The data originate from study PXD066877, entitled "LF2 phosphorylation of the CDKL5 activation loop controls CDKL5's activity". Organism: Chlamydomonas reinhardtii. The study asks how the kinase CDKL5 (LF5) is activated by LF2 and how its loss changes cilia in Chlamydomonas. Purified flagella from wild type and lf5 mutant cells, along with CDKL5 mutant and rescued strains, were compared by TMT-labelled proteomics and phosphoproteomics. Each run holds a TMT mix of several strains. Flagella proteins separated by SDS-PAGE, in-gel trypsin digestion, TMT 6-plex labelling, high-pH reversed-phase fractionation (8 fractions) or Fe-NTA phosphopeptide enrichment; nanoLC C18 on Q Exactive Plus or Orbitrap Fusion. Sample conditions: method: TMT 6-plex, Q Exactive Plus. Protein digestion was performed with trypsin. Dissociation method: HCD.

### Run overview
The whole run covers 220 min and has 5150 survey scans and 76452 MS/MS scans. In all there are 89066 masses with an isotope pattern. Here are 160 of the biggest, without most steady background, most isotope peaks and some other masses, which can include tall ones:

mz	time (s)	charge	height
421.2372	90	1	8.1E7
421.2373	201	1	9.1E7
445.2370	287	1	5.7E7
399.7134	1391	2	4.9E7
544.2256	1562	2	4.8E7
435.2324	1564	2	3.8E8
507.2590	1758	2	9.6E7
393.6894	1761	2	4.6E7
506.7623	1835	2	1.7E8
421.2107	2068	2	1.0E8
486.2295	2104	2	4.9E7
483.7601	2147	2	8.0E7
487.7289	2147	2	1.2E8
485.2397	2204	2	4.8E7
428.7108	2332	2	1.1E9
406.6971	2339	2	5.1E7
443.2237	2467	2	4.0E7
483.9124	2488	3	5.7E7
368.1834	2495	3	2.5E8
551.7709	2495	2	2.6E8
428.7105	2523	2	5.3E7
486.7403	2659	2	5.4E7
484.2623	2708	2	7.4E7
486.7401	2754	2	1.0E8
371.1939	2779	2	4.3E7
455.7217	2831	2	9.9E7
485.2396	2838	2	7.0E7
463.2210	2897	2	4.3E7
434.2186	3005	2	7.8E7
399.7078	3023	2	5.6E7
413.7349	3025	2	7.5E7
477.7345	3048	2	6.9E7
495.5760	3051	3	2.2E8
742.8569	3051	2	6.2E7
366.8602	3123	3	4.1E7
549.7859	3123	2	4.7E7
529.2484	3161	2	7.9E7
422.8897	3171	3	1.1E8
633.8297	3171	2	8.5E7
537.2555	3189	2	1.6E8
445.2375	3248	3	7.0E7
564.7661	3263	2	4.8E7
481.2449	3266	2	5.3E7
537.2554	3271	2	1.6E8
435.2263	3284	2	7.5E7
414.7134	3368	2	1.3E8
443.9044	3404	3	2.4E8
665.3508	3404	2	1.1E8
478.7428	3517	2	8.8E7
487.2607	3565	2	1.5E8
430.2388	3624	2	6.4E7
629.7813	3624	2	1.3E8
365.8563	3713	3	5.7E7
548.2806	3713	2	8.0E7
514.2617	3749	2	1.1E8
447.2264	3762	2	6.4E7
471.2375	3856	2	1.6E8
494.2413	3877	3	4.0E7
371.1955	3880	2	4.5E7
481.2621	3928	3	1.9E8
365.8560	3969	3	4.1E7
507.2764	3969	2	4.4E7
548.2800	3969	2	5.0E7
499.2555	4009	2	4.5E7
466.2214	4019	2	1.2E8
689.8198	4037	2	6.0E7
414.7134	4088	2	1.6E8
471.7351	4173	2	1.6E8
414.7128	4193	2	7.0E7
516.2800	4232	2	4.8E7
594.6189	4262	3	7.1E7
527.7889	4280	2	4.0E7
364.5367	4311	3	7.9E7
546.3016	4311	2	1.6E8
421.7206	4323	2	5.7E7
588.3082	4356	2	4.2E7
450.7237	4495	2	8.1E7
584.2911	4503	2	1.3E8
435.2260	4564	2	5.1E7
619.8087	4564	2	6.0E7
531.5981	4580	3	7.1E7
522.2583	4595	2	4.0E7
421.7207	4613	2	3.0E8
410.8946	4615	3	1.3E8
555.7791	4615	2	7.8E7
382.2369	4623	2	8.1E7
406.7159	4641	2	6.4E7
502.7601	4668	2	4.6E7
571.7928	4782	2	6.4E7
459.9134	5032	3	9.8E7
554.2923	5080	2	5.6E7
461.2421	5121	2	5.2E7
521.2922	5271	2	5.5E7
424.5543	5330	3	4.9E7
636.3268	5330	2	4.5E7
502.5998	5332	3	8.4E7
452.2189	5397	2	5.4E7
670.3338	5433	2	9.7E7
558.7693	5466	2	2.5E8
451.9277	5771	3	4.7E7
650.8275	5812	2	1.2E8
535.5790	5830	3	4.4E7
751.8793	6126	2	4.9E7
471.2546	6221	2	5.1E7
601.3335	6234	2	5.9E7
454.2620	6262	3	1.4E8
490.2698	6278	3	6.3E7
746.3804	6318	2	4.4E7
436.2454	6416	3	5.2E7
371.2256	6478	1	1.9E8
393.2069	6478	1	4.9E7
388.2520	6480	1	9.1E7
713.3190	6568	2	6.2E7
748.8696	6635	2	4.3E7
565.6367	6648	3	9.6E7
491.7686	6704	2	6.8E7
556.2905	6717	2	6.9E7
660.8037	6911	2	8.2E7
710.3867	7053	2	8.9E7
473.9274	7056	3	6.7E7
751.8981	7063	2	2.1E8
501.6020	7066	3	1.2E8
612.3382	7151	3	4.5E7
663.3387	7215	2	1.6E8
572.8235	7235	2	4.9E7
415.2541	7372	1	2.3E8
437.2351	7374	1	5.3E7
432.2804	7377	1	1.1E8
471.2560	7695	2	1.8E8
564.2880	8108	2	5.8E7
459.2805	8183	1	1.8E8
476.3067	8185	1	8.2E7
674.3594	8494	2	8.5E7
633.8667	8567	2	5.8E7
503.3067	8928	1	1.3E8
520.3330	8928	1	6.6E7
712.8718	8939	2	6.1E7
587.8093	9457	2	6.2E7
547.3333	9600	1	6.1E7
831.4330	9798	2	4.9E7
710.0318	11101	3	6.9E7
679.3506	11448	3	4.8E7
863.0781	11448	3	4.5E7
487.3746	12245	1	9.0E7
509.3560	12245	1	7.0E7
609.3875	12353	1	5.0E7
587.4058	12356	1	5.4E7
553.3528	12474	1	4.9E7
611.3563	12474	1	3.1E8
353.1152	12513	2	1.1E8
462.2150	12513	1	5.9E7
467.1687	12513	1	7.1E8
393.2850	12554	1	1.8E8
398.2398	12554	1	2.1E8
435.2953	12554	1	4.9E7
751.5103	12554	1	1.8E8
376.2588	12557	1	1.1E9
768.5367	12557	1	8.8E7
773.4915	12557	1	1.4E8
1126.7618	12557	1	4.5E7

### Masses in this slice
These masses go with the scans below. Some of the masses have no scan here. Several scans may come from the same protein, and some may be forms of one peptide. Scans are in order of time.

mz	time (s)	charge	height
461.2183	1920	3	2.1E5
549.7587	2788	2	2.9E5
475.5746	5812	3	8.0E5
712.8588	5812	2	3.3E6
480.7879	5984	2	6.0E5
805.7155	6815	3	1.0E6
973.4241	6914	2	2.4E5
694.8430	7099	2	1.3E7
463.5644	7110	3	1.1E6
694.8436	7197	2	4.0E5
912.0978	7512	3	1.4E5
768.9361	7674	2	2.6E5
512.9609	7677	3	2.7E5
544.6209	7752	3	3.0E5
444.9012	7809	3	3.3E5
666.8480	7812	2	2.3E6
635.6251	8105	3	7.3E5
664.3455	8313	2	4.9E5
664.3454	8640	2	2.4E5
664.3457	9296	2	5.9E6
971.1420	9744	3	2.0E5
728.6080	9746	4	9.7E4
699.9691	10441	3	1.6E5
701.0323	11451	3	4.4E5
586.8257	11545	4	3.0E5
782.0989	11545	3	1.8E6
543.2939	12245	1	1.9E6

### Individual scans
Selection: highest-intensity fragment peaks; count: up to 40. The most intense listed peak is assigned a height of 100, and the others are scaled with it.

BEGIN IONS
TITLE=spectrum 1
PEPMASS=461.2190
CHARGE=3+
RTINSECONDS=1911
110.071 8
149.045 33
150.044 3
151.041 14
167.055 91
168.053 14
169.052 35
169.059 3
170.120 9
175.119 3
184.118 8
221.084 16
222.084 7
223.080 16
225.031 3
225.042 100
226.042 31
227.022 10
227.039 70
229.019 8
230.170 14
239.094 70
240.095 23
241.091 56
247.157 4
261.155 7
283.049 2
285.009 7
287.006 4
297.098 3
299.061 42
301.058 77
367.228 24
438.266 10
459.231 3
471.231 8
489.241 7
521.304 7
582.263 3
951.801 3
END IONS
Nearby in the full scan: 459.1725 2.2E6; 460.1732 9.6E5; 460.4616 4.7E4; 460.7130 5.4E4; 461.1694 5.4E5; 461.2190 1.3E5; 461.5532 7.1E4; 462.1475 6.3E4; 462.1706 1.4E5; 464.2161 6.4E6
Fragment annotation: y1 +R 175.12 | b1 +[TMT6plex]-H 367.23 | b1 2+ 184.12 | b2 +A 438.27 | y5-H3PO4 489.24 | y9-H3PO4 2+ 459.23 | b3-H2O 521.30 | b3-H2O 2+ 261.16 | H immonium 110.07 | whole tag 230.17
Best candidate: [TMT6plex]-HATQQSS[Phospho]TGR
How sure: 15%
Also possible: [TMT6plex]-HAT[Phospho]QQSSTGR 15%; [TMT6plex]-HATQQS[Phospho]STGR 10%; [TMT6plex]-HATQQSST[Phospho]GR 10%
Localization is not certain.

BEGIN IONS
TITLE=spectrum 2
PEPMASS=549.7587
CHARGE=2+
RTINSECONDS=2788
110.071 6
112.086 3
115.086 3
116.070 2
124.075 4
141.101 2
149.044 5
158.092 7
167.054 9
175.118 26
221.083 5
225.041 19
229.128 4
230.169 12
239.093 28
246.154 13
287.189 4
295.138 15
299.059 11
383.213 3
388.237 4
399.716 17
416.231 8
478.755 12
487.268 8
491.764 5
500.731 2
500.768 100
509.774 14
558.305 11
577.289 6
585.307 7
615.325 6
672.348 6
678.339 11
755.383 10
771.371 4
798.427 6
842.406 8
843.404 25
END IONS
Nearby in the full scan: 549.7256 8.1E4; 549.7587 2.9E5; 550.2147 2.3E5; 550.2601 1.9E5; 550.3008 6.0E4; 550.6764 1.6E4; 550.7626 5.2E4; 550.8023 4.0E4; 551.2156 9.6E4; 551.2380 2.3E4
Fragment annotation: y1 +R 175.12 | y2 +A 246.15 | b1 +[TMT6plex]-G 287.19 | b2 +E 416.23 | b3 +A 487.27 | b4 +A 558.31 | b5 +G 615.33 | b6 +G 672.35 | y1-NH3 158.09 | y2-NH3 229.13 | y7-H3PO4 585.31 | b7-H3PO4 755.38 | a2 388.24 | parent-H3PO4 2+ 500.77 | R-NH3 immonium 112.09 | whole tag 230.17
Best candidate: [TMT6plex]-GEAAGGT[Phospho]AR
How sure: 90%

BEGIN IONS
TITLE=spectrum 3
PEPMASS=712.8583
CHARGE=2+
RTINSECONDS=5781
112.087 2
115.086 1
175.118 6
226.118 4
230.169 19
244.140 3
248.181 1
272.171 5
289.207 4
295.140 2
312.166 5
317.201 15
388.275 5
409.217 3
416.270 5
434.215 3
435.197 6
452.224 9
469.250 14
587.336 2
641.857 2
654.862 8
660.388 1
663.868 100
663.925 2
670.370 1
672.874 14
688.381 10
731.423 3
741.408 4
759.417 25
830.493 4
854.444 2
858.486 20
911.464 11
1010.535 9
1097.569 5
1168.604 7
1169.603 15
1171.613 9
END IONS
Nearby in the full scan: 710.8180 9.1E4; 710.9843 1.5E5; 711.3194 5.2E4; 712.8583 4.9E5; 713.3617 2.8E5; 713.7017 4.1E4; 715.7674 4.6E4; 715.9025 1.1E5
Fragment annotation: y1 +R 175.12 | b1 +[TMT6plex]-S 317.20 | b2 +V 416.27 | b5 +GGG 587.34 | b6 +T 688.38 | b7 +A 759.42 | b8 +V 858.49 | y2-H3PO4 244.14 | y4-H3PO4 469.25 | y9-H3PO4 854.44 | y10-H3PO4 911.46 | y11-H3PO4 1010.54 | b6-H2O 670.37 | b7-H2O 741.41 | a1 289.21 | a2 388.28 | a6 660.39 | a7 731.42 | a8 830.49 | parent-H3PO4 2+ 663.87 | internal-PQ 226.12 | R-NH3 immonium 112.09 | whole tag 230.17
Best candidate: [TMT6plex]-SVGGGTAVPQS[Phospho]R
How sure: 99%

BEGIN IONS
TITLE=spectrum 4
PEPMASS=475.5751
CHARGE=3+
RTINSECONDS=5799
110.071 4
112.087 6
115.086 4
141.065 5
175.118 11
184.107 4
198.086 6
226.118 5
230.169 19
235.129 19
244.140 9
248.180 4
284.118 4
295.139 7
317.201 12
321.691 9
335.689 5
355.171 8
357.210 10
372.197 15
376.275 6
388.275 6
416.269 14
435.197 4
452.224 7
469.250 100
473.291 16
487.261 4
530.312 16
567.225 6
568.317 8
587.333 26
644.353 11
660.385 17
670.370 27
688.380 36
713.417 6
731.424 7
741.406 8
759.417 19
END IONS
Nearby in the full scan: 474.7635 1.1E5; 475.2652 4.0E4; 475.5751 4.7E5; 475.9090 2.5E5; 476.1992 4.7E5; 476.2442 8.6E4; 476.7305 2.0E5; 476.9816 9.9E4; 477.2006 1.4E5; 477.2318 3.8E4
The same neutral mass as scan 3, in a different charge state and at about the same time. Shared peaks include that scan's b1, b2, b5, b6, b7 and y1.
Fragment annotation: y1 +R 175.12 | y4 +PQS[Phospho] 567.23 | y4 2+ 284.12 | b1 +[TMT6plex]-S 317.20 | b2 +V 416.27 | b3 +G 473.29 | b4 +G 530.31 | b5 +G 587.33 | b6 +T 688.38 | b7 +A 759.42 | y2-H3PO4 244.14 | y3-H3PO4 372.20 | y4-H3PO4 469.25 | y4-H3PO4 2+ 235.13 | y5-H3PO4 568.32 | b6-H2O 670.37 | b7-H2O 741.41 | a2 388.28 | a6 660.39 | a7 731.42 | internal-PQ 226.12 | R-NH3 immonium 112.09 | whole tag 230.17
Best candidate: [TMT6plex]-SVGGGTAVPQS[Phospho]R
How sure: 99%

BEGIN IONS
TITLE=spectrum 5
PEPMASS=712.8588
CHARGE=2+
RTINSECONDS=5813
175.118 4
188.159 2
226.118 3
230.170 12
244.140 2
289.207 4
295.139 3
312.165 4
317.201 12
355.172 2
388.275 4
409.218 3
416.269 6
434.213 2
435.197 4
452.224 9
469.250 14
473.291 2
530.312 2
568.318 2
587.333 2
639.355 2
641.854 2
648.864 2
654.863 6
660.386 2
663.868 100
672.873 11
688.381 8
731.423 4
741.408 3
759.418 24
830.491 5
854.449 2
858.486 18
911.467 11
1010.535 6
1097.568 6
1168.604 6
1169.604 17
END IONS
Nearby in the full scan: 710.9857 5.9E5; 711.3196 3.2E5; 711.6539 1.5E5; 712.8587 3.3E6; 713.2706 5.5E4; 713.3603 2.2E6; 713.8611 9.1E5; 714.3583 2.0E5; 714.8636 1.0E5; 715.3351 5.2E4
Same neutral mass as scan 4, in a different charge state and at about the same time. Recurring here: scan 4's b1, b2, b3, b4, b5, b6, b7 and y1.
Fragment annotation: y1 +R 175.12 | b1 +[TMT6plex]-S 317.20 | b2 +V 416.27 | b3 +G 473.29 | b4 +G 530.31 | b5 +G 587.33 | b6 +T 688.38 | b7 +A 759.42 | b8 +V 858.49 | y2-H3PO4 244.14 | y4-H3PO4 469.25 | y5-H3PO4 568.32 | y6-H3PO4 639.36 | y9-H3PO4 854.45 | y10-H3PO4 911.47 | y11-H3PO4 1010.54 | b7-H2O 741.41 | a1 289.21 | a2 388.28 | a6 660.39 | a7 731.42 | a8 830.49 | parent-H3PO4 2+ 663.87 | internal-PQ 226.12 | whole tag 230.17
Best candidate: [TMT6plex]-SVGGGTAVPQS[Phospho]R
How sure: 99%

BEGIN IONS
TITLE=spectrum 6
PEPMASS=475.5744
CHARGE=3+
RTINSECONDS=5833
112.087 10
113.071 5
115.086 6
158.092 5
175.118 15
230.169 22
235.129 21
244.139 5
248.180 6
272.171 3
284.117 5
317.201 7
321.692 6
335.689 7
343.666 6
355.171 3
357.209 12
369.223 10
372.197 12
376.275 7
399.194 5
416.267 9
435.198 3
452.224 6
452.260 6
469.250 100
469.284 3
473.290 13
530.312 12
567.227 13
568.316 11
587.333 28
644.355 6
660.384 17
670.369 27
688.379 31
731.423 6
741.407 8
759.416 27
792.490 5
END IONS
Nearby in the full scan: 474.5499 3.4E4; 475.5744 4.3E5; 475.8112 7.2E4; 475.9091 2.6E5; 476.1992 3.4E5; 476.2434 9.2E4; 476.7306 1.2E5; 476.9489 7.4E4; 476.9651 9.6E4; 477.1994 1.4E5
The same neutral mass as scan 3, in a different charge state. Recurring here: scan 3's b1, b2, b5, b6, b7 and y1.
Fragment annotation: y1 +R 175.12 | y4 +PQS[Phospho] 567.23 | y4 2+ 284.12 | b1 +[TMT6plex]-S 317.20 | b2 +V 416.27 | b3 +G 473.29 | b4 +G 530.31 | b5 +G 587.33 | b6 +T 688.38 | b7 +A 759.42 | y1-NH3 158.09 | y2-H3PO4 244.14 | y3-H3PO4 372.20 | y4-H3PO4 469.25 | y4-H3PO4 2+ 235.13 | y5-H3PO4 568.32 | b6-H2O 670.37 | b7-H2O 741.41 | a6 660.38 | a7 731.42 | R-NH3 immonium 112.09 | whole tag 230.17
Best candidate: [TMT6plex]-SVGGGTAVPQS[Phospho]R
How sure: 99%

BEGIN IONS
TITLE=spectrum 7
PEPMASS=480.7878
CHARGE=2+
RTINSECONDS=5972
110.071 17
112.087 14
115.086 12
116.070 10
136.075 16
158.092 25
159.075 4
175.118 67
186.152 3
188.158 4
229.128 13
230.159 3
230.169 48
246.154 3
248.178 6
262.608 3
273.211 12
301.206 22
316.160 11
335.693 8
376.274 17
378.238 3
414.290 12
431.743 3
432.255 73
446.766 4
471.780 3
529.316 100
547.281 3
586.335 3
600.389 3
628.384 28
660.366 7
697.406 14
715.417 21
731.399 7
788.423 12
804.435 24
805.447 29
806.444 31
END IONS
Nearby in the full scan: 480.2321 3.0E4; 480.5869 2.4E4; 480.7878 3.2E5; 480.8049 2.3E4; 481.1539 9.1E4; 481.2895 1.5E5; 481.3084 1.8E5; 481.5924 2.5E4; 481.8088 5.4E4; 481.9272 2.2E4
Fragment annotation: y1 +R 175.12 | y2 +A 246.15 | y4 +VS 432.26 | y5 +D 547.28 | y6 +I 660.37 | b1 +[TMT6plex]-A 301.21 | b2 +I 414.29 | b3 +D 529.32 | b4 +V 628.38 | b5 +S 715.42 | y1-NH3 158.09 | y2-NH3 229.13 | y3-NH3 316.16 | b5-H2O 697.41 | a1 273.21 | a4 600.39 | parent-H2O 2+ 471.78 | internal-SA 159.08 | R-NH3 immonium 112.09 | whole tag 230.17
Best candidate: [TMT6plex]-AIDVSAR
How sure: 50%
Also possible: [TMT6plex]-ALDVSAR 50%
These differ only by I and L, which have the same mass.

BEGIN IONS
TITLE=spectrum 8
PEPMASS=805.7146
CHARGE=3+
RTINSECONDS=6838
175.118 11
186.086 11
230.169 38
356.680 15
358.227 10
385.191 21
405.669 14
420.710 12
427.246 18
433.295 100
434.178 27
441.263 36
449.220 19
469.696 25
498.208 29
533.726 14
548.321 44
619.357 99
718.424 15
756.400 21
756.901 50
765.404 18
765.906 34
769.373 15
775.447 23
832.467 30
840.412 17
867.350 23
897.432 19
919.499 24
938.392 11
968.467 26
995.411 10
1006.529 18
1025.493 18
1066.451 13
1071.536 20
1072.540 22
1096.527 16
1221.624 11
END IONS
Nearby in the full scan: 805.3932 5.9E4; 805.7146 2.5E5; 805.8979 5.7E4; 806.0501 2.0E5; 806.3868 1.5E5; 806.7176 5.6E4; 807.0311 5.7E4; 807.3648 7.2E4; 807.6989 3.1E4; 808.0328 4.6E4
Fragment annotation: y2 +GK[TMT6plex] 433.30 | y3 +D 548.32 | y4 +A 619.36 | y5 +V 718.42 | y6 +G 775.45 | y7 +G 832.47 | y8 +S 919.50 | y9 +S 1006.53 | y12 +GGT 1221.62 | b2 +[TMT6plex]-GA 358.23 | b9 867.35 | b10 +A 938.39 | b11 +G 995.41 | b12 +A 1066.45 | b3-H3PO4 427.25 | b9-H3PO4 769.37 | b10-H3PO4 840.41 | b11-H3PO4 897.43 | b12-H3PO4 968.47 | b13-H3PO4 1025.49 | b14-H3PO4 1096.53 | internal-GGA 186.09 | whole tag 230.17
Best candidate: [TMT6plex]-GAS[Phospho]GGGGGGAGAGAGGTSSGGVADGK[TMT6plex]
How sure: 99%

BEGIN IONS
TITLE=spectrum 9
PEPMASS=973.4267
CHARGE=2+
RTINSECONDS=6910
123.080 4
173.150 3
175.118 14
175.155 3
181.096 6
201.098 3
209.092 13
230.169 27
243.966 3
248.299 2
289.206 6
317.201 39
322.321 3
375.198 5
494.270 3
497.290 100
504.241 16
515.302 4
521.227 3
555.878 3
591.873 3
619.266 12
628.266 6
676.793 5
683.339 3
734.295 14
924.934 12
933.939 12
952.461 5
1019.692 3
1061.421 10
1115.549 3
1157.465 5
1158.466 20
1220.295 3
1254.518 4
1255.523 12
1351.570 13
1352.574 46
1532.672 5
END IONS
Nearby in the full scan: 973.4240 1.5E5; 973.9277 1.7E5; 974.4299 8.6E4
Fragment annotation: y1 +R 175.12 | y3 +AE 375.20 | y4 +E 504.24 | y5 +D 619.27 | y6 +D 734.30 | y11 1157.47 | y12 +P 1254.52 | y13 +P 1351.57 | b1 +[TMT6plex]-S 317.20 | b3-H3PO4 497.29 | a1 289.21 | whole tag 230.17
Best candidate: [TMT6plex]-SPT[Phospho]PPPGPGDDDEAER
How sure: 98%

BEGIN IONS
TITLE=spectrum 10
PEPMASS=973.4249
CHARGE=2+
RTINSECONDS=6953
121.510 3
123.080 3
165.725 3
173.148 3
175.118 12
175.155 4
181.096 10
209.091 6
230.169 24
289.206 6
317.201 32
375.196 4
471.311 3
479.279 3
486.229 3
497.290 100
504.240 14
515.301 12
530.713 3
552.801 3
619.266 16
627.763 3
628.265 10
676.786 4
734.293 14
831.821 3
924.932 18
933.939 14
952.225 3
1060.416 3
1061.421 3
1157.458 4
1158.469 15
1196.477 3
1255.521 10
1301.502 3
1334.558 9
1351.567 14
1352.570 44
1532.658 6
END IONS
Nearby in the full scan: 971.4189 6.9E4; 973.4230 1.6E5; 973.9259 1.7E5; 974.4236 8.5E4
The same precursor as scan 9. Recurring here: scan 9's b1, y1, y3, y4, y5, y6, y11 and y13.
Fragment annotation: y1 +R 175.12 | y3 +AE 375.20 | y4 +E 504.24 | y5 +D 619.27 | y6 +D 734.29 | y10 1060.42 | y10 2+ 530.71 | y11 +P 1157.46 | y12 2+ +P 627.76 | y13 +P 1351.57 | b1 +[TMT6plex]-S 317.20 | y4-H2O 486.23 | b3-H3PO4 497.29 | a1 289.21 | whole tag 230.17 | y10 isotope 1061.42
Best candidate: [TMT6plex]-SPT[Phospho]PPPGPGDDDEAER
How sure: 98%

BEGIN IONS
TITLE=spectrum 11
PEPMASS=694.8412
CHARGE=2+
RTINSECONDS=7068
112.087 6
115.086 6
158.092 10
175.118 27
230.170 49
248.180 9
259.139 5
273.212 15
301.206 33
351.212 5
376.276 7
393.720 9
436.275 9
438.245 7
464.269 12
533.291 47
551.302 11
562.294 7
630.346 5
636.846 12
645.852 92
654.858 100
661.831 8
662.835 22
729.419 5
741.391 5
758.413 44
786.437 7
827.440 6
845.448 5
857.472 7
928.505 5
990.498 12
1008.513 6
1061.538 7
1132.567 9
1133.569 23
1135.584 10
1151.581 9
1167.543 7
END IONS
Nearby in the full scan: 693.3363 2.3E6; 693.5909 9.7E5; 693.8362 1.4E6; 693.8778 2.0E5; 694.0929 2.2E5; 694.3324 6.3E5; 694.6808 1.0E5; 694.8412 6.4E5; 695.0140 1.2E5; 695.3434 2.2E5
Fragment annotation: y1 +R 175.12 | y6 562.29 | y8 +PV 758.41 | b1 +[TMT6plex]-A 301.21 | b2 +Y 464.27 | y1-NH3 158.09 | y2-NH3 259.14 | y8-NH3 741.39 | y9-H3PO4 827.44 | y10-H3PO4 990.50 | b3-H3PO4 533.29 | b4-H3PO4 630.35 | b6-H3PO4 786.44 | b7-H3PO4 857.47 | b8-H3PO4 928.51 | a1 273.21 | a2 436.28 | parent-H3PO4 2+ 645.85 | R-NH3 immonium 112.09 | whole tag 230.17
Best candidate: [TMT6plex]-AYS[Phospho]PVGAASTR
How sure: 99%

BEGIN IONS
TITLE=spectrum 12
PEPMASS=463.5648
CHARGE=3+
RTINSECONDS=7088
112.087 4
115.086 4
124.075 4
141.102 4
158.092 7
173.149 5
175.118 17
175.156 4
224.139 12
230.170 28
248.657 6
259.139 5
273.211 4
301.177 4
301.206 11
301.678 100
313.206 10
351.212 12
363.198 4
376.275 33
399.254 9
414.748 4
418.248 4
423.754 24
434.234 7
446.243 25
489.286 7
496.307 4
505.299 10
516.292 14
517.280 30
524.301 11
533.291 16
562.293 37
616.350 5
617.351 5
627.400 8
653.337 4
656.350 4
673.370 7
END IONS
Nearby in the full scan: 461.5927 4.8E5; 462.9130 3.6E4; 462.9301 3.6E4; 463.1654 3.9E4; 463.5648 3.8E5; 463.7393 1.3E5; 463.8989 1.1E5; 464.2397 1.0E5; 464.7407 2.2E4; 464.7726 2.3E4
The same neutral mass as scan 11, at another charge and at about the same time. Recurring here: that scan's b1, y1 and y6.
Fragment annotation: y1 +R 175.12 | y3 +ST 363.20 | y4 +A 434.23 | y6 +GA 562.29 | b1 +[TMT6plex]-A 301.21 | y1-NH3 158.09 | y2-NH3 259.14 | b3-H3PO4 533.29 | a1 273.21 | R-NH3 immonium 112.09 | whole tag 230.17
Best candidate: [TMT6plex]-AYS[Phospho]PVGAASTR
How sure: 98%

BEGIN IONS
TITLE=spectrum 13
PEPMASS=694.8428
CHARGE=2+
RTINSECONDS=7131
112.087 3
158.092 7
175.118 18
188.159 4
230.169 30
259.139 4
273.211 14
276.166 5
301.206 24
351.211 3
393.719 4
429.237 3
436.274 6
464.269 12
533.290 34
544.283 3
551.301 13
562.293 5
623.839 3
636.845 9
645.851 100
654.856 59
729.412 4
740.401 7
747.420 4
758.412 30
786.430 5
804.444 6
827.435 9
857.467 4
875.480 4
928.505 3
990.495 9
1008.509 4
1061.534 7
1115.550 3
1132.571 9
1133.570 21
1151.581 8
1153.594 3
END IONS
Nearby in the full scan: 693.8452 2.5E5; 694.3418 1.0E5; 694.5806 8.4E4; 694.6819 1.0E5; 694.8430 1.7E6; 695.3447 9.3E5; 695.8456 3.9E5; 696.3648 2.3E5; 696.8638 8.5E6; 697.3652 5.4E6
The same neutral mass as scan 12, in a different charge state. Shared peaks include scan 12's b1, y1 and y6.
Fragment annotation: y1 +R 175.12 | y2 +T 276.17 | y6 562.29 | y8 +PV 758.41 | b1 +[TMT6plex]-A 301.21 | b2 +Y 464.27 | y1-NH3 158.09 | y2-NH3 259.14 | y6-H2O 544.28 | y8-H2O 740.40 | y9-H3PO4 827.44 | y10-H3PO4 990.50 | b3-H3PO4 533.29 | b5-H3PO4 729.41 | b6-H3PO4 786.43 | b7-H3PO4 857.47 | b8-H3PO4 928.51 | a1 273.21 | a2 436.27 | parent-H3PO4 2+ 645.85 | R-NH3 immonium 112.09 | whole tag 230.17
Best candidate: [TMT6plex]-AYS[Phospho]PVGAASTR
How sure: 98%

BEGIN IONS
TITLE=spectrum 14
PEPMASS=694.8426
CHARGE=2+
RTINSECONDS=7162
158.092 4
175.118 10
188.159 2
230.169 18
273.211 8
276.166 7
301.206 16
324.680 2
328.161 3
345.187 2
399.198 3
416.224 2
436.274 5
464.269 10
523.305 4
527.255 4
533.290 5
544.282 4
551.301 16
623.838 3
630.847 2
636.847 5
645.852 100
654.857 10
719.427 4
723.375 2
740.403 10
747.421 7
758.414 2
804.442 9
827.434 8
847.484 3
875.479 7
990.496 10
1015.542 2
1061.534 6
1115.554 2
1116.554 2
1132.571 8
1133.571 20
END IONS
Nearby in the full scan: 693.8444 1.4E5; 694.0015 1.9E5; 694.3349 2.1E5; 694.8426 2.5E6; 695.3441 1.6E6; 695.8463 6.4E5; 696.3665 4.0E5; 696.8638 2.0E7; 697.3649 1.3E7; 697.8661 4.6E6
The same precursor as scan 13. A modification may sit on another residue here, which would move the fragments between the two sites. The peaks in common include that scan's b1, b2, y1 and y2.
Fragment annotation: y1 +R 175.12 | y2 +T 276.17 | b1 +[TMT6plex]-A 301.21 | b2 +Y 464.27 | b3 +S 551.30 | b5 +PV 747.42 | b6 +G 804.44 | b7 +A 875.48 | y1-NH3 158.09 | y3-H3PO4 345.19 | y4-H3PO4 416.22 | y6-H3PO4 544.28 | y8-H3PO4 740.40 | y9-H3PO4 827.43 | y10-H3PO4 990.50 | b3-H2O 533.29 | b9-H3PO4 1015.54 | a1 273.21 | a2 436.27 | a3 523.31 | a5 719.43 | a7 847.48 | parent-H3PO4 2+ 645.85 | whole tag 230.17
Best candidate: [TMT6plex]-AYSPVGAAS[Phospho]TR
How sure: 98%

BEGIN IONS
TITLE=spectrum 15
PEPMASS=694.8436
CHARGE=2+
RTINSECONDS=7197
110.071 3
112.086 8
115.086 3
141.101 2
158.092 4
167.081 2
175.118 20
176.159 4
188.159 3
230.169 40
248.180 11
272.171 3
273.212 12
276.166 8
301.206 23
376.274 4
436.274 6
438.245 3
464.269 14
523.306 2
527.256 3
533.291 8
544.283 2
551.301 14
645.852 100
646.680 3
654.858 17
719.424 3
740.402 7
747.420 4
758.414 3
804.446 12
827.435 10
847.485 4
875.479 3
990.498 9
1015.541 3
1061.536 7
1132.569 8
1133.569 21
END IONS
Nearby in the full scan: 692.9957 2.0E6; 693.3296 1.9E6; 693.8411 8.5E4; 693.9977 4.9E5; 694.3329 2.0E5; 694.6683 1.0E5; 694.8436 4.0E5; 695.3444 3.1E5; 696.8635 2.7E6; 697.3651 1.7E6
The same precursor as scan 13. A modification may sit on another residue here, which would move the fragments between the two sites. The peaks in common include scan 13's b1, b2, y1 and y2.
Fragment annotation: y1 +R 175.12 | y2 +T 276.17 | b1 +[TMT6plex]-A 301.21 | b2 +Y 464.27 | b3 +S 551.30 | b5 +PV 747.42 | b6 +G 804.45 | b7 +A 875.48 | y1-NH3 158.09 | y6-H3PO4 544.28 | y8-H3PO4 740.40 | y9-H3PO4 827.44 | y10-H3PO4 990.50 | b3-H2O 533.29 | b9-H3PO4 1015.54 | a1 273.21 | a2 436.27 | a3 523.31 | a5 719.42 | a7 847.49 | parent-H3PO4 2+ 645.85 | R-NH3 immonium 112.09 | whole tag 230.17
Best candidate: [TMT6plex]-AYSPVGAAS[Phospho]TR
How sure: 98%

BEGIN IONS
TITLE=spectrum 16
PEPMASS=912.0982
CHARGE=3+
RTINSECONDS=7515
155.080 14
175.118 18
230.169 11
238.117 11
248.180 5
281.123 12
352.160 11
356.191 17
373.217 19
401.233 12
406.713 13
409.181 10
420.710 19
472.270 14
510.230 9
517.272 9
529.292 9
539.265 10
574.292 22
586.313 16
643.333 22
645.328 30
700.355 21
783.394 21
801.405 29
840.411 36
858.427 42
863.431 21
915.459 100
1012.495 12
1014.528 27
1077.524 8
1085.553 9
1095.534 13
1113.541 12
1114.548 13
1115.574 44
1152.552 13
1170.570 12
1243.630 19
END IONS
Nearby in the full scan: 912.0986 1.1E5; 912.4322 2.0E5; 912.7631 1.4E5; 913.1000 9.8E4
Fragment annotation: y1 +R 175.12 | y3 +PT 373.22 | y5 +GS 517.27 | y6 +G 574.29 | y7 +A 645.33 | y11 915.46 | y12 +V 1014.53 | y13 +T 1115.57 | y15 +GA 1243.63 | b2 +[TMT6plex]-GN 401.23 | b3 +A 472.27 | b4 +G 529.29 | b5 +G 586.31 | b6 +G 643.33 | b7 +G 700.36 | b8 +T 801.41 | b9 +G 858.43 | b11 +PG 1012.50 | b12 +T 1113.54 | b13 +G 1170.57 | y3-NH3 356.19 | b8-H2O 783.39 | b9-H2O 840.41 | b12-H2O 1095.53 | b13-H2O 1152.55 | a12 1085.55 | internal-GP 155.08 | whole tag 230.17 | b12 isotope 1114.55
Best candidate: [TMT6plex]-GNAGGGGTGPGTGPGS[Phospho]GATVGGGVAGGSPTR
How sure: 80%
Also possible: [TMT6plex]-GNAGGGGT[Phospho]GPGTGPGSGATVGGGVAGGSPTR 15%
Localization is not certain.

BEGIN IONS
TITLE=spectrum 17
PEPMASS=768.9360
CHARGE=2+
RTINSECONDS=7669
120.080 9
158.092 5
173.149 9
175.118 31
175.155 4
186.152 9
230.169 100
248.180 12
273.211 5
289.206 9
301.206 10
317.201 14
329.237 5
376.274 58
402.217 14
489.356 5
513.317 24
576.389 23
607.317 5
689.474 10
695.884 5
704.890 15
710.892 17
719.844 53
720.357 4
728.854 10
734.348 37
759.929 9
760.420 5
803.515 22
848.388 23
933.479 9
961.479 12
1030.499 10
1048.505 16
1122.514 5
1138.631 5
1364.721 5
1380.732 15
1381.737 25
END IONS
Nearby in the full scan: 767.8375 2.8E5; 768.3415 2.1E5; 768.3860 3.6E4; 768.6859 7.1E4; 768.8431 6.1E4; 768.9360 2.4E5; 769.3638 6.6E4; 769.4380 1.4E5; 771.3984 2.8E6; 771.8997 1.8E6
Fragment annotation: y1 +K[TMT6plex] 376.27 | y2 +I 489.36 | y3 +S 576.39 | y4 +L 689.47 | y5 +N 803.52 | b1 +[TMT6plex]-S 317.20 | b5 734.35 | b6 +N 848.39 | b7 +L 961.48 | b8 +S 1048.51 | b8-H2O 1030.50 | a1 289.21 | a7 933.48 | parent-H2O 2+ 759.93 | parent-NH3 2+ 760.42 | whole tag 230.17
Best candidate: [TMT6plex]-SSTNDNLSIK[TMT6plex]
How sure: 99%

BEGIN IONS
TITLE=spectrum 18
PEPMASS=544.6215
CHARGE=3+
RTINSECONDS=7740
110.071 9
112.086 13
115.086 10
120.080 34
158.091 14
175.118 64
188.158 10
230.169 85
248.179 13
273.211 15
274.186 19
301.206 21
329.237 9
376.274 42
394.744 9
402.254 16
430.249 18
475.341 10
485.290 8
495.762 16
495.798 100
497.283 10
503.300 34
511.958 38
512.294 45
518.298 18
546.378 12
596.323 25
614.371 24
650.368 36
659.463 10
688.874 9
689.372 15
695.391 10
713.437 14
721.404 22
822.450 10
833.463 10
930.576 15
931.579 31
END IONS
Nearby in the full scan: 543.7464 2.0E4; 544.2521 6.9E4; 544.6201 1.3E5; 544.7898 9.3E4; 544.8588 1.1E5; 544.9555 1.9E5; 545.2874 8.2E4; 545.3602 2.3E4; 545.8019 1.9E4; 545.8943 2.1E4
Fragment annotation: y1 +R 175.12 | y2 +V 274.19 | b1 +[TMT6plex]-A 301.21 | b2 +T 402.25 | b3 +T 503.30 | b4 +F 650.37 | b5 +A 721.40 | b6 +T 822.45 | y1-NH3 158.09 | b3-H2O 485.29 | a1 273.21 | parent-H3PO4 3+ 511.96 | R-NH3 immonium 112.09 | F immonium 120.08 | whole tag 230.17 | parent-H3PO4 3+ isotope 512.29
Best candidate: [TMT6plex]-ATTFATVGGRS[Phospho]VR
How sure: 95%

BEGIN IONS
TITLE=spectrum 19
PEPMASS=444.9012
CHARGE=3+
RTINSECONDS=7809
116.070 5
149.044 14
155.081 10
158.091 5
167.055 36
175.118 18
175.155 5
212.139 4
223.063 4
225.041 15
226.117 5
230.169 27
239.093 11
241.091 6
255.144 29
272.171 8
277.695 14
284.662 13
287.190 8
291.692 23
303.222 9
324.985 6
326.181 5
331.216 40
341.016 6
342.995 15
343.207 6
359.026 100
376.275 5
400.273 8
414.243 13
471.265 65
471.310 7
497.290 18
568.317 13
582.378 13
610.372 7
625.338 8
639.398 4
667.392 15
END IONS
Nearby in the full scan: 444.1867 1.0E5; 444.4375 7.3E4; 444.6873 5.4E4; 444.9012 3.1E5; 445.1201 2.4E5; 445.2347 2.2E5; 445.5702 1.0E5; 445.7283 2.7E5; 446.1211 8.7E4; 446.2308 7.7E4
Fragment annotation: y1 +R 175.12 | y2 +P 272.17 | y3 +A 343.21 | y4 +A 414.24 | y5 +G 471.27 | y6 +P 568.32 | y6 2+ 284.66 | y7 +G 625.34 | b1 +[TMT6plex]-T 331.22 | y1-NH3 158.09 | y2-NH3 255.14 | y3-NH3 326.18 | b3-H3PO4 497.29 | b4-H3PO4 610.37 | b5-H3PO4 667.39 | a1 303.22 | a2 400.27 | internal-GP 155.08 | internal-PGA 226.12 | whole tag 230.17
Best candidate: [TMT6plex]-TPS[Phospho]LGPGAAPR
How sure: 98%

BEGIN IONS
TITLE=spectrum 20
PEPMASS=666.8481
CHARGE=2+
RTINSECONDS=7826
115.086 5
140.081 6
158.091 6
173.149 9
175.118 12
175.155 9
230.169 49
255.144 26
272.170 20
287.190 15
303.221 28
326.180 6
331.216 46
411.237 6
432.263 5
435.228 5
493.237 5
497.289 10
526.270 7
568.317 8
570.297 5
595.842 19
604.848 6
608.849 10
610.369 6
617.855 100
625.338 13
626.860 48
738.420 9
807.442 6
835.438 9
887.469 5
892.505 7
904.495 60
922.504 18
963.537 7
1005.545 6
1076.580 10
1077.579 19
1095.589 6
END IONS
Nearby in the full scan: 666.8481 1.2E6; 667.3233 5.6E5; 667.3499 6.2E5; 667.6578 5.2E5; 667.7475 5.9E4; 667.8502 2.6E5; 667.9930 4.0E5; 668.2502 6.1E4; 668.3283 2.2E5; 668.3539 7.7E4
Same neutral mass as scan 19, in a different charge state and at about the same time. The peaks in common include that scan's b1, y1, y2, y6 and y7.
Fragment annotation: y1 +R 175.12 | y2 +P 272.17 | y6 568.32 | y7 +G 625.34 | y8 +L 738.42 | b1 +[TMT6plex]-T 331.22 | y1-NH3 158.09 | y2-NH3 255.14 | y3-NH3 326.18 | y9-H3PO4 807.44 | y10-H3PO4 904.50 | b3-H3PO4 497.29 | b4-H3PO4 610.37 | b8-H3PO4 892.51 | b9-H3PO4 963.54 | a1 303.22 | parent-H3PO4 2+ 617.86 | whole tag 230.17
Best candidate: [TMT6plex]-TPS[Phospho]LGPGAAPR
How sure: 98%

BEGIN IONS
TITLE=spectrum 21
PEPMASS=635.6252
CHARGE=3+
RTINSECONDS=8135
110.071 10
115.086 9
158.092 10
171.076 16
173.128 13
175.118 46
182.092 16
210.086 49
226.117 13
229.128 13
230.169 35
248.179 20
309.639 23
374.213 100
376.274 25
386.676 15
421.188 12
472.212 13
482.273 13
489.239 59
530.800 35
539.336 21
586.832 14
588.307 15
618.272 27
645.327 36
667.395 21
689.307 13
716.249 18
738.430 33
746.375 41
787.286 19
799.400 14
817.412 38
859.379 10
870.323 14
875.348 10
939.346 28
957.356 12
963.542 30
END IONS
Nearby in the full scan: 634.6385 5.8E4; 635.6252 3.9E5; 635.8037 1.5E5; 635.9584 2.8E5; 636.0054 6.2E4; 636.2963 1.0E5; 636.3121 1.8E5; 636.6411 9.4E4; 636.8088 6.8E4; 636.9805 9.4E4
Fragment annotation: y1 +R 175.12 | y4 +GAA 374.21 | y5 +N[Deamidated] 489.24 | y6 +V 588.31 | y7 +G 645.33 | y8 +T 746.38 | y9 +A 817.41 | b4 716.25 | b5 +A 787.29 | y1-NH3 158.09 | y2-NH3 229.13 | y5-NH3 472.21 | y9-H2O 799.40 | b4-H3PO4 618.27 | b5-H3PO4 689.31 | b6-H2O 870.32 | b7-H2O 957.36 | whole tag 230.17
Best candidate: [TMT6plex]-M[Oxidation]DS[Phospho]GATSIATGVN[Deamidated]GAAR
How sure: 55%

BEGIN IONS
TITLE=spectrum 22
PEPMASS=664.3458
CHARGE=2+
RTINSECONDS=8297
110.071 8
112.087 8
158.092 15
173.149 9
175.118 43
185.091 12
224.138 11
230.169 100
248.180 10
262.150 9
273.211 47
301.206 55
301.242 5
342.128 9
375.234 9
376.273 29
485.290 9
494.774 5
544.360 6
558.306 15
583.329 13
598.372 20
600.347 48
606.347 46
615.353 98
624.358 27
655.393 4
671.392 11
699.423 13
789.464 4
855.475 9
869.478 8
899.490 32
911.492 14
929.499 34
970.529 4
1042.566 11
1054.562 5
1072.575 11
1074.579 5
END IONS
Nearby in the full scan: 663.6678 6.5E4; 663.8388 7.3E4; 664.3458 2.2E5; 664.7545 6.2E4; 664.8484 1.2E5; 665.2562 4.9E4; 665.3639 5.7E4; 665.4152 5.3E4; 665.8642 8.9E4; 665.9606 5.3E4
Fragment annotation: y1 +R 175.12 | y2 +S 262.15 | y3 +L 375.23 | b1 +[TMT6plex]-A 301.21 | b3 +PS 485.29 | b4 +I 598.37 | b5 +T 699.42 | y1-NH3 158.09 | y9-H3PO4 929.50 | b7-H3PO4 855.48 | a1 273.21 | parent-H3PO4 2+ 615.35 | internal-PS 185.09 | R-NH3 immonium 112.09 | whole tag 230.17
Best candidate: [TMT6plex]-APSITSS[Phospho]LSR
How sure: 65%
Also possible: [TMT6plex]-APSITS[Phospho]SLSR 35%
Localization is not certain.

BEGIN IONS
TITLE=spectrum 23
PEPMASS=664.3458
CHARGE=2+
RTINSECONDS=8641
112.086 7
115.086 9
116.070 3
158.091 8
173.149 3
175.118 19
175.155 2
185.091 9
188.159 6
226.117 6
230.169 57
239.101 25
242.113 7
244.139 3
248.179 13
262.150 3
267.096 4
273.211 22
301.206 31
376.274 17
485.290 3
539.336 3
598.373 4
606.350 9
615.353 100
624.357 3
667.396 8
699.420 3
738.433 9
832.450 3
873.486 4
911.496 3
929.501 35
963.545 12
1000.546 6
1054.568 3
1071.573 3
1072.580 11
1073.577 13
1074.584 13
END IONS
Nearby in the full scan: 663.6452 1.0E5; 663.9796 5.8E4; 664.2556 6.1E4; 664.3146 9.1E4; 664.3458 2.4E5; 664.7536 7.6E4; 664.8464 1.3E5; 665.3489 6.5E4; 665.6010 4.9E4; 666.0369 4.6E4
Fragment annotation: y1 +R 175.12 | b1 +[TMT6plex]-A 301.21 | b3 +PS 485.29 | b4 +I 598.37 | b5 +T 699.42 | b7 +SS 873.49 | y1-NH3 158.09 | y2-H3PO4 244.14 | y8-H3PO4 832.45 | y9-H3PO4 929.50 | a1 273.21 | parent-H3PO4 2+ 615.35 | internal-PS 185.09 | R-NH3 immonium 112.09 | whole tag 230.17
Best candidate: [TMT6plex]-APSITSSLS[Phospho]R
How sure: 70%
Also possible: [TMT6plex]-APSITS[Phospho]SLSR 15%; [TMT6plex]-APSITSS[Phospho]LSR 10%
Localization is not certain.

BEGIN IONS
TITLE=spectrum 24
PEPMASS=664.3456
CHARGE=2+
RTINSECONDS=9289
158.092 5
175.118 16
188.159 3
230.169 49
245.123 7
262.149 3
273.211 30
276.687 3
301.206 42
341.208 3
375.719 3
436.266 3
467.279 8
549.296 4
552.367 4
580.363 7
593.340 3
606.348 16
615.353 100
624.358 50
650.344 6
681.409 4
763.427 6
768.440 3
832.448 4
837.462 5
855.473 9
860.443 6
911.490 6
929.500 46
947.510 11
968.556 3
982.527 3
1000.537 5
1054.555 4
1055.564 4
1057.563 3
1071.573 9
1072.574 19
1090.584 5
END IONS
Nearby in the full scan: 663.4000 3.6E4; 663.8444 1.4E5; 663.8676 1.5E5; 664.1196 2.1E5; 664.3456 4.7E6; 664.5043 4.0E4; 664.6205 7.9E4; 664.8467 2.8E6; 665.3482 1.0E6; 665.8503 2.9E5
Fragment annotation: y1 +R 175.12 | y2 +S 262.15 | y5 +SSL 549.30 | y6 +T 650.34 | y7 +I 763.43 | b1 +[TMT6plex]-A 301.21 | y1-NH3 158.09 | y2-NH3 245.12 | y8-H3PO4 832.45 | y9-H3PO4 929.50 | b3-H3PO4 467.28 | b4-H3PO4 580.36 | b5-H3PO4 681.41 | b6-H3PO4 768.44 | b7-H3PO4 855.47 | b8-H3PO4 968.56 | a1 273.21 | parent-H3PO4 2+ 615.35 | whole tag 230.17
Best candidate: [TMT6plex]-APS[Phospho]ITSSLSR
How sure: 99%

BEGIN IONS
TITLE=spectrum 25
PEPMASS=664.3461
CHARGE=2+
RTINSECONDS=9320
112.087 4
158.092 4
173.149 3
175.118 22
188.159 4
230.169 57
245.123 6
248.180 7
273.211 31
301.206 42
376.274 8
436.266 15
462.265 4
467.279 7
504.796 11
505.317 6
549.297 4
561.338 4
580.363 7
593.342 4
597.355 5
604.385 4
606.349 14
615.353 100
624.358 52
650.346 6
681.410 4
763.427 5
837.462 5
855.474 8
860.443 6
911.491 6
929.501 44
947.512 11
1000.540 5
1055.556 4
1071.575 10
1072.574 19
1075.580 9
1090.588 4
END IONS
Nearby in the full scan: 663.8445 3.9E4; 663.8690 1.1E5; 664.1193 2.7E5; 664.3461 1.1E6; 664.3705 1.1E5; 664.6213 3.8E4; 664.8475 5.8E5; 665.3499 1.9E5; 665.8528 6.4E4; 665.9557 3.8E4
The same precursor as scan 24. Recurring here: that scan's b1, y1, y5, y6 and y7.
Fragment annotation: y1 +R 175.12 | y4 +SLS 462.27 | y5 +S 549.30 | y6 +T 650.35 | y7 +I 763.43 | b1 +[TMT6plex]-A 301.21 | y1-NH3 158.09 | y2-NH3 245.12 | y9-H3PO4 929.50 | b3-H3PO4 467.28 | b4-H3PO4 580.36 | b5-H3PO4 681.41 | b7-H3PO4 855.47 | a1 273.21 | parent-H3PO4 2+ 615.35 | R-NH3 immonium 112.09 | whole tag 230.17
Best candidate: [TMT6plex]-APS[Phospho]ITSSLSR
How sure: 99%

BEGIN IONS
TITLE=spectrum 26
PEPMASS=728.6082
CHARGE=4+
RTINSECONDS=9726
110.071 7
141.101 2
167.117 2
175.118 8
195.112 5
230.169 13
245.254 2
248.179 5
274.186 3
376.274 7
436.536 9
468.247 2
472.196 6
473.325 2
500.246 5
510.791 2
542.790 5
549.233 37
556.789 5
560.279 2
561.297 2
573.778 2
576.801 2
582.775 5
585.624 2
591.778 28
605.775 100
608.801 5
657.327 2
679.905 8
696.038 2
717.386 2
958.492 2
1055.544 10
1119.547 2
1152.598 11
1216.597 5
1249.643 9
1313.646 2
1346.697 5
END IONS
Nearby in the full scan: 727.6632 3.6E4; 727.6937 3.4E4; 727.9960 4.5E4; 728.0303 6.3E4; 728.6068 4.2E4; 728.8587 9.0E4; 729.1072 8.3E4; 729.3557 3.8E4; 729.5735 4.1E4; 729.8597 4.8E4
Fragment annotation: y1 +R 175.12 | y2 +V 274.19 | y5 +ASE 561.30 | y7 +GV 717.39 | y11 1119.55 | y11 2+ 560.28 | y12 +P 1216.60 | y12 2+ 608.80 | y13 +P 1313.65 | y13 2+ 657.33 | b6 2+ 472.20 | b8 2+ +PG 549.23 | b9 2+ +L 605.78 | y10-CH4SO 958.49 | y11-CH4SO 1055.54 | y12-CH4SO 1152.60 | y12-CH4SO 2+ 576.80 | y13-CH4SO 1249.64 | y14-CH4SO 1346.70 | b8-H3PO4 2+ 500.25 | b9-H3PO4 2+ 556.79 | internal-PP-CO 167.12 | internal-PP 195.11 | whole tag 230.17
Best candidate: [TMT6plex]-RM[Oxidation]S[Phospho]GEGPGLPPPPPPPASM[Oxidation]GVASEVR
How sure: 90%

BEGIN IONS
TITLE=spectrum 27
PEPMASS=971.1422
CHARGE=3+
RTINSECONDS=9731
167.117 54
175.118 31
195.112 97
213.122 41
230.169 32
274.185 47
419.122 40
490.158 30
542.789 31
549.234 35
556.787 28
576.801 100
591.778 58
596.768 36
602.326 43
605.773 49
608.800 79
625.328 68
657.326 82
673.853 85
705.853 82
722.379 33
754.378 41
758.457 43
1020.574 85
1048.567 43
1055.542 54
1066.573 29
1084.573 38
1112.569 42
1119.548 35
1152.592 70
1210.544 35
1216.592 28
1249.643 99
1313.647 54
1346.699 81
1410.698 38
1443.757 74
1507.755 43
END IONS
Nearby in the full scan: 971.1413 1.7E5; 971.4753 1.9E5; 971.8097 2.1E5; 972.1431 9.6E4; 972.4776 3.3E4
Same neutral mass as scan 26, in a different charge state and at about the same time. Shared peaks include scan 26's b9 2+, y1, y2, y11, y12, y12 2+, y13 and y13 2+.
Fragment annotation: y1 +R 175.12 | y2 +V 274.19 | y11 1119.55 | y12 +P 1216.59 | y12 2+ 608.80 | y13 +P 1313.65 | y13 2+ 657.33 | y14 +P 1410.70 | y14 2+ 705.85 | y15 +P 1507.76 | y15 2+ 754.38 | b8 2+ 549.23 | b9 +L 1210.54 | b9 2+ 605.77 | y11-CH4SO 1055.54 | y12-CH4SO 1152.59 | y12-CH4SO 2+ 576.80 | y13-CH4SO 1249.64 | y13-CH4SO 2+ 625.33 | y14-CH4SO 1346.70 | y14-CH4SO 2+ 673.85 | y15-CH4SO 1443.76 | y15-CH4SO 2+ 722.38 | b3-H3PO4 602.33 | b9-H3PO4 1112.57 | b9-H3PO4 2+ 556.79 | b9-H2O 2+ 596.77 | whole tag 230.17
Best candidate: [TMT6plex]-RM[Oxidation]S[Phospho]GEGPGLPPPPPPPASM[Oxidation]GVASEVR
How sure: 90%

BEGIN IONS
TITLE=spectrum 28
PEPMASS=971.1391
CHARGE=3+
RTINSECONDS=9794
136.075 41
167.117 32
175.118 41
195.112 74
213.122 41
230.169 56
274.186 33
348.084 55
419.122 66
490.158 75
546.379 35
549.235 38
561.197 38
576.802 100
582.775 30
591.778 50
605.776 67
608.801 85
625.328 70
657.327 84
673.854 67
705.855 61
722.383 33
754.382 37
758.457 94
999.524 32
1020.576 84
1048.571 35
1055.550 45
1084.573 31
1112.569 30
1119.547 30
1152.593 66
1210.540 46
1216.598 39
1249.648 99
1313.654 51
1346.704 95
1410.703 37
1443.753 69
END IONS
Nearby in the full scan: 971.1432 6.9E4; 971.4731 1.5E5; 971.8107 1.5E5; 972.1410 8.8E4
The same neutral mass as scan 26, at another charge. Recurring here: scan 26's b9 2+, y1, y2, y11, y12, y12 2+, y13 and y13 2+.
Fragment annotation: y1 +R 175.12 | y2 +V 274.19 | y11 1119.55 | y12 +P 1216.60 | y12 2+ 608.80 | y13 +P 1313.65 | y13 2+ 657.33 | y14 +P 1410.70 | y14 2+ 705.86 | y15 2+ +P 754.38 | b8 2+ 549.24 | b9 +L 1210.54 | b9 2+ 605.78 | y11-CH4SO 1055.55 | y12-CH4SO 1152.59 | y12-CH4SO 2+ 576.80 | y13-CH4SO 1249.65 | y13-CH4SO 2+ 625.33 | y14-CH4SO 1346.70 | y14-CH4SO 2+ 673.85 | y15-CH4SO 1443.75 | y15-CH4SO 2+ 722.38 | b9-H3PO4 1112.57 | whole tag 230.17
Best candidate: [TMT6plex]-RM[Oxidation]S[Phospho]GEGPGLPPPPPPPASM[Oxidation]GVASEVR
How sure: 90%

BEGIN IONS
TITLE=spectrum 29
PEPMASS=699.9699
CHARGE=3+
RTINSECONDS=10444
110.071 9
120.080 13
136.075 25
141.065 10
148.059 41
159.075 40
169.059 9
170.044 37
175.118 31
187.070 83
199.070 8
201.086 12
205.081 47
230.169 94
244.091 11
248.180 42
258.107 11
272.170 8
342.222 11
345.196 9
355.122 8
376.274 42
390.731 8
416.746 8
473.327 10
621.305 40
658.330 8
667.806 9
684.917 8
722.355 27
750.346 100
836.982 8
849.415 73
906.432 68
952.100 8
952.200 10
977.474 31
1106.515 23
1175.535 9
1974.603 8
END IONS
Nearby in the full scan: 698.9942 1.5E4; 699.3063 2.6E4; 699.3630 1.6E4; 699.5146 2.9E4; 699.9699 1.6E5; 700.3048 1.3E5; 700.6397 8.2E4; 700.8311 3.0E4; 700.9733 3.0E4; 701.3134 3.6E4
Fragment annotation: y1 +E 148.06 | y2 +G 205.08 | b1 +[TMT6plex]-D 345.20 | b3 +FE 621.31 | b4 +E 750.35 | b5 +V 849.42 | b6 +G 906.43 | b7 +A 977.47 | b8 +E 1106.52 | y2-H2O 187.07 | b9-H2O 1175.54 | a4 722.36 | internal-SA-H2O 141.07 | internal-SA 159.08 | internal-AE 201.09 | internal-GEG 244.09 | internal-GAE 258.11 | F immonium 120.08 | whole tag 230.17
Best candidate: [TMT6plex]-DFEEVGAESAEGAGEGEGE
How sure: 99%

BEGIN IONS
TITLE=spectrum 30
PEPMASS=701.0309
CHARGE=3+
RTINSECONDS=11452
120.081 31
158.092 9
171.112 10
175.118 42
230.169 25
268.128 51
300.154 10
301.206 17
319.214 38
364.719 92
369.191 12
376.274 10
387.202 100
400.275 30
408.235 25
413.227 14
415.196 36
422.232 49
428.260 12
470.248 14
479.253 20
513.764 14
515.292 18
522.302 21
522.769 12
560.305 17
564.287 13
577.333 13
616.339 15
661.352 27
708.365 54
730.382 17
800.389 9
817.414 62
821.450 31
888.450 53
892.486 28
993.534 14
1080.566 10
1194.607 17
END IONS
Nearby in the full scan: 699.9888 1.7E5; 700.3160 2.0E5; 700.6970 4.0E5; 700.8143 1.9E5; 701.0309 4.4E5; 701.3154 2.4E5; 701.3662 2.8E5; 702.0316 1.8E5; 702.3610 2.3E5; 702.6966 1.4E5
Fragment annotation: y1 +R 175.12 | y4 +IFS 522.30 | y6 +GE 708.37 | y7 +I 821.45 | y8 +A 892.49 | y9 +T 993.53 | y10 +S 1080.57 | y11 +N 1194.61 | b1 +[TMT6plex]-A 301.21 | b2 +V 400.28 | b3 +C[Carbamidomethyl] 560.31 | y1-NH3 158.09 | internal-IGE 300.15 | F immonium 120.08 | whole tag 230.17
Best candidate: [TMT6plex]-AVC[Carbamidomethyl]M[Oxidation]ISNSTAIGEIFSR
How sure: 90%

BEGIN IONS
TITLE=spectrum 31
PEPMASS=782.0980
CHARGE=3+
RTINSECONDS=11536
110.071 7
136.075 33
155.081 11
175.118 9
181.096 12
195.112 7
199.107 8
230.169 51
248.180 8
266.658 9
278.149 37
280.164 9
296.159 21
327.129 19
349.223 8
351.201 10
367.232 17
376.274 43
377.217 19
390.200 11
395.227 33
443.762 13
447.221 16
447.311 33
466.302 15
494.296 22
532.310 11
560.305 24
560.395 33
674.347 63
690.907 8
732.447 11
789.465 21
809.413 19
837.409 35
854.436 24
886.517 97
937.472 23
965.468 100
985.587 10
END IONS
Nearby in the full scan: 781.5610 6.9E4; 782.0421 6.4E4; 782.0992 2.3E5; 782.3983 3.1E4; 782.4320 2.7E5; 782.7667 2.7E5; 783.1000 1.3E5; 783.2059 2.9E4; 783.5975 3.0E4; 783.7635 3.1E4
Fragment annotation: y1 +K[TMT6plex] 376.27 | y2 +A 447.31 | y3 +L 560.40 | y5 +GD 732.45 | y6 +G 789.47 | y7 +P 886.52 | y7 2+ 443.76 | y8 +V 985.59 | b1 +[TMT6plex]-C[Carbamidomethyl] 390.20 | b2 +G 447.22 | b3 +I 560.31 | b4 +N 674.35 | b5 +Y 837.41 | b6 +Q 965.47 | a3 532.31 | a5 809.41 | a6 937.47 | internal-PG 155.08 | internal-PT-H2O 181.10 | internal-PP 195.11 | internal-PT 199.11 | internal-PPT-H2O 278.15 | internal-PPT 296.16 | internal-PGGD 327.13 | internal-PPTV 395.23 | internal-PPTVV 494.30 | Y immonium 136.08 | whole tag 230.17
Best candidate: [TMT6plex]-C[Carbamidomethyl]GINYQPPTVVPGGDLAK[TMT6plex]
How sure: 99%

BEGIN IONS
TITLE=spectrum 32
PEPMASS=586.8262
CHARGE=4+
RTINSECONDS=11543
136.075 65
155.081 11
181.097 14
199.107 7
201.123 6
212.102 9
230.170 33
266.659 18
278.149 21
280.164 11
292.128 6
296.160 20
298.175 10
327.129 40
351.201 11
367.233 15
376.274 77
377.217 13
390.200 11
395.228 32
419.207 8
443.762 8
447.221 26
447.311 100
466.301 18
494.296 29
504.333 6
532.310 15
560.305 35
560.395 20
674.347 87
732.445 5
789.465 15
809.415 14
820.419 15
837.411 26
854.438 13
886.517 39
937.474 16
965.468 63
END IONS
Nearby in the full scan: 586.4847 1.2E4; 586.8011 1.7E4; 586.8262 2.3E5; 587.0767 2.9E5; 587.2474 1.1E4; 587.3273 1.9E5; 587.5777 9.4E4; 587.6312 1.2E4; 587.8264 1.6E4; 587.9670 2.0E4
The same neutral mass as scan 31, in a different charge state and at about the same time. The peaks in common include scan 31's b6, y1, y2, y3, y5, y6, y7 and y7 2+.
Fragment annotation: y1 +K[TMT6plex] 376.27 | y2 +A 447.31 | y3 +L 560.40 | y5 +GD 732.45 | y6 +G 789.47 | y7 +P 886.52 | y7 2+ 443.76 | b1 +[TMT6plex]-C[Carbamidomethyl] 390.20 | b2 +G 447.22 | b3 +I 560.31 | b4 +N 674.35 | b5 +Y 837.41 | b6 +Q 965.47 | a3 532.31 | a5 809.42 | a6 937.47 | internal-PG 155.08 | internal-PT-H2O 181.10 | internal-PT 199.11 | internal-TV 201.12 | internal-PGG 212.10 | internal-PPT-H2O 278.15 | internal-PTV-H2O 280.16 | internal-YQ 292.13 | internal-PPT 296.16 | internal-PTV 298.18 | internal-PGGD 327.13 | internal-PPTV 395.23 | internal-PPTVV 494.30 | Y immonium 136.08 | whole tag 230.17
Best candidate: [TMT6plex]-C[Carbamidomethyl]GINYQPPTVVPGGDLAK[TMT6plex]
How sure: 99%

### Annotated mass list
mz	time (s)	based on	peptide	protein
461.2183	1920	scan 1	[TMT6plex]-HATQQSS[Phospho]TGR (only a guess)	Uncharacterized protein (A0A2K3D8B9), if the peptide is right
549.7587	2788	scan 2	[TMT6plex]-GEAAGGT[Phospho]AR	Uncharacterized protein (A0A2K3D8B9)
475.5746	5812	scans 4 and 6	[TMT6plex]-SVGGGTAVPQS[Phospho]R	Uncharacterized protein (A0A2K3D8B9)
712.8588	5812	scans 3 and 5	[TMT6plex]-SVGGGTAVPQS[Phospho]R	Uncharacterized protein (A0A2K3D8B9)
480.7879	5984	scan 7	[TMT6plex]-AIDVSAR (I or L uncertain)	Fungal lipase-type domain-containing protein (A0A2K3DCY5)
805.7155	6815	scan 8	[TMT6plex]-GAS[Phospho]GGGGGGAGAGAGGTSSGGVADGK[TMT6plex]	Uncharacterized protein (A0A2K3D8B9)
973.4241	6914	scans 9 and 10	[TMT6plex]-SPT[Phospho]PPPGPGDDDEAER	Uncharacterized protein (A0A2K3D8B9)
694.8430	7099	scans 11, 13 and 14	[TMT6plex]-AYS[Phospho]PVGAASTR	Uncharacterized protein (A0A2K3D8B9)
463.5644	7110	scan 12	[TMT6plex]-AYS[Phospho]PVGAASTR	Uncharacterized protein (A0A2K3D8B9)
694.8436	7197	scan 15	[TMT6plex]-AYSPVGAAS[Phospho]TR	Uncharacterized protein (A0A2K3D8B9)
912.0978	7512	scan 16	[TMT6plex]-GNAGGGGTGPGTGPGS[Phospho]GATVGGGVAGGSPTR (site uncertain)	Uncharacterized protein (A0A2K3D8B9)
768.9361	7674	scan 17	[TMT6plex]-SSTNDNLSIK[TMT6plex]	Fungal lipase-type domain-containing protein (A0A2K3DCY5)
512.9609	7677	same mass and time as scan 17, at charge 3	[TMT6plex]-SSTNDNLSIK[TMT6plex]	Fungal lipase-type domain-containing protein (A0A2K3DCY5)
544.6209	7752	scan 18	[TMT6plex]-ATTFATVGGRS[Phospho]VR	Uncharacterized protein (A0A2K3D8B9)
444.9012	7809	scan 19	[TMT6plex]-TPS[Phospho]LGPGAAPR	Uncharacterized protein (A0A2K3D8B9)
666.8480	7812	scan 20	[TMT6plex]-TPS[Phospho]LGPGAAPR	Uncharacterized protein (A0A2K3D8B9)
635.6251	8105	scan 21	[TMT6plex]-M[Oxidation]DS[Phospho]GATSIATGVN[Deamidated]GAAR (uncertain)	Uncharacterized protein (A0A2K3D8B9), if the peptide is right
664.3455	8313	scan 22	[TMT6plex]-APSITSS[Phospho]LSR (site uncertain)	Uncharacterized protein (A0A2K3D8B9)
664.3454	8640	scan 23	[TMT6plex]-APSITSSLS[Phospho]R (site uncertain)	Uncharacterized protein (A0A2K3D8B9)
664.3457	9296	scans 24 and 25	[TMT6plex]-APS[Phospho]ITSSLSR	Uncharacterized protein (A0A2K3D8B9)
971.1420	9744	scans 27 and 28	[TMT6plex]-RM[Oxidation]S[Phospho]GEGPGLPPPPPPPASM[Oxidation]GVASEVR	Uncharacterized protein (A0A2K3D8B9)
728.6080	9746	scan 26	[TMT6plex]-RM[Oxidation]S[Phospho]GEGPGLPPPPPPPASM[Oxidation]GVASEVR	Uncharacterized protein (A0A2K3D8B9)
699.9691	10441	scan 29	[TMT6plex]-DFEEVGAESAEGAGEGEGE	TUBA1 (or a close relative)
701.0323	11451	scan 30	[TMT6plex]-AVC[Carbamidomethyl]M[Oxidation]ISNSTAIGEIFSR	TUBA1 (or a close relative)
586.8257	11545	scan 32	[TMT6plex]-C[Carbamidomethyl]GINYQPPTVVPGGDLAK[TMT6plex]	TUBA1
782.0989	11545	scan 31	[TMT6plex]-C[Carbamidomethyl]GINYQPPTVVPGGDLAK[TMT6plex]	TUBA1
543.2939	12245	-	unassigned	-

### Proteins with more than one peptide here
- Scans 2, 3, 4, 5, 6, 8, 9, 10, 11, 12, 13, 14, 15, 16, 18, 19, 20, 22, 23, 24, 25, 26, 27 and 28: 10 peptides of Uncharacterized protein (CHLRE_11g475600v5, A0A2K3D8B9). These scans cover residues 515-530, 662-672, 752-764, 787-797, 1022-1030, 1225-1236, 1424-1490 and 1584-1609 of its 3707 residues. Scans 1 and 21 may belong here too.
- Scans 7 and 17: 2 peptides of Fungal lipase-type domain-containing protein (CHLRE_09g399400v5, A0A2K3DCY5). These scans cover residues 214-220 and 344-353 of its 1195 residues.
- Scans 29, 30, 31 and 32: 3 peptides of Tubulin alpha-1 chain (TUBA1, P09204). These scans cover residues 353-370, 374-390 and 431-449 of its 451 residues. 2 of the peptides could also come from a close relative.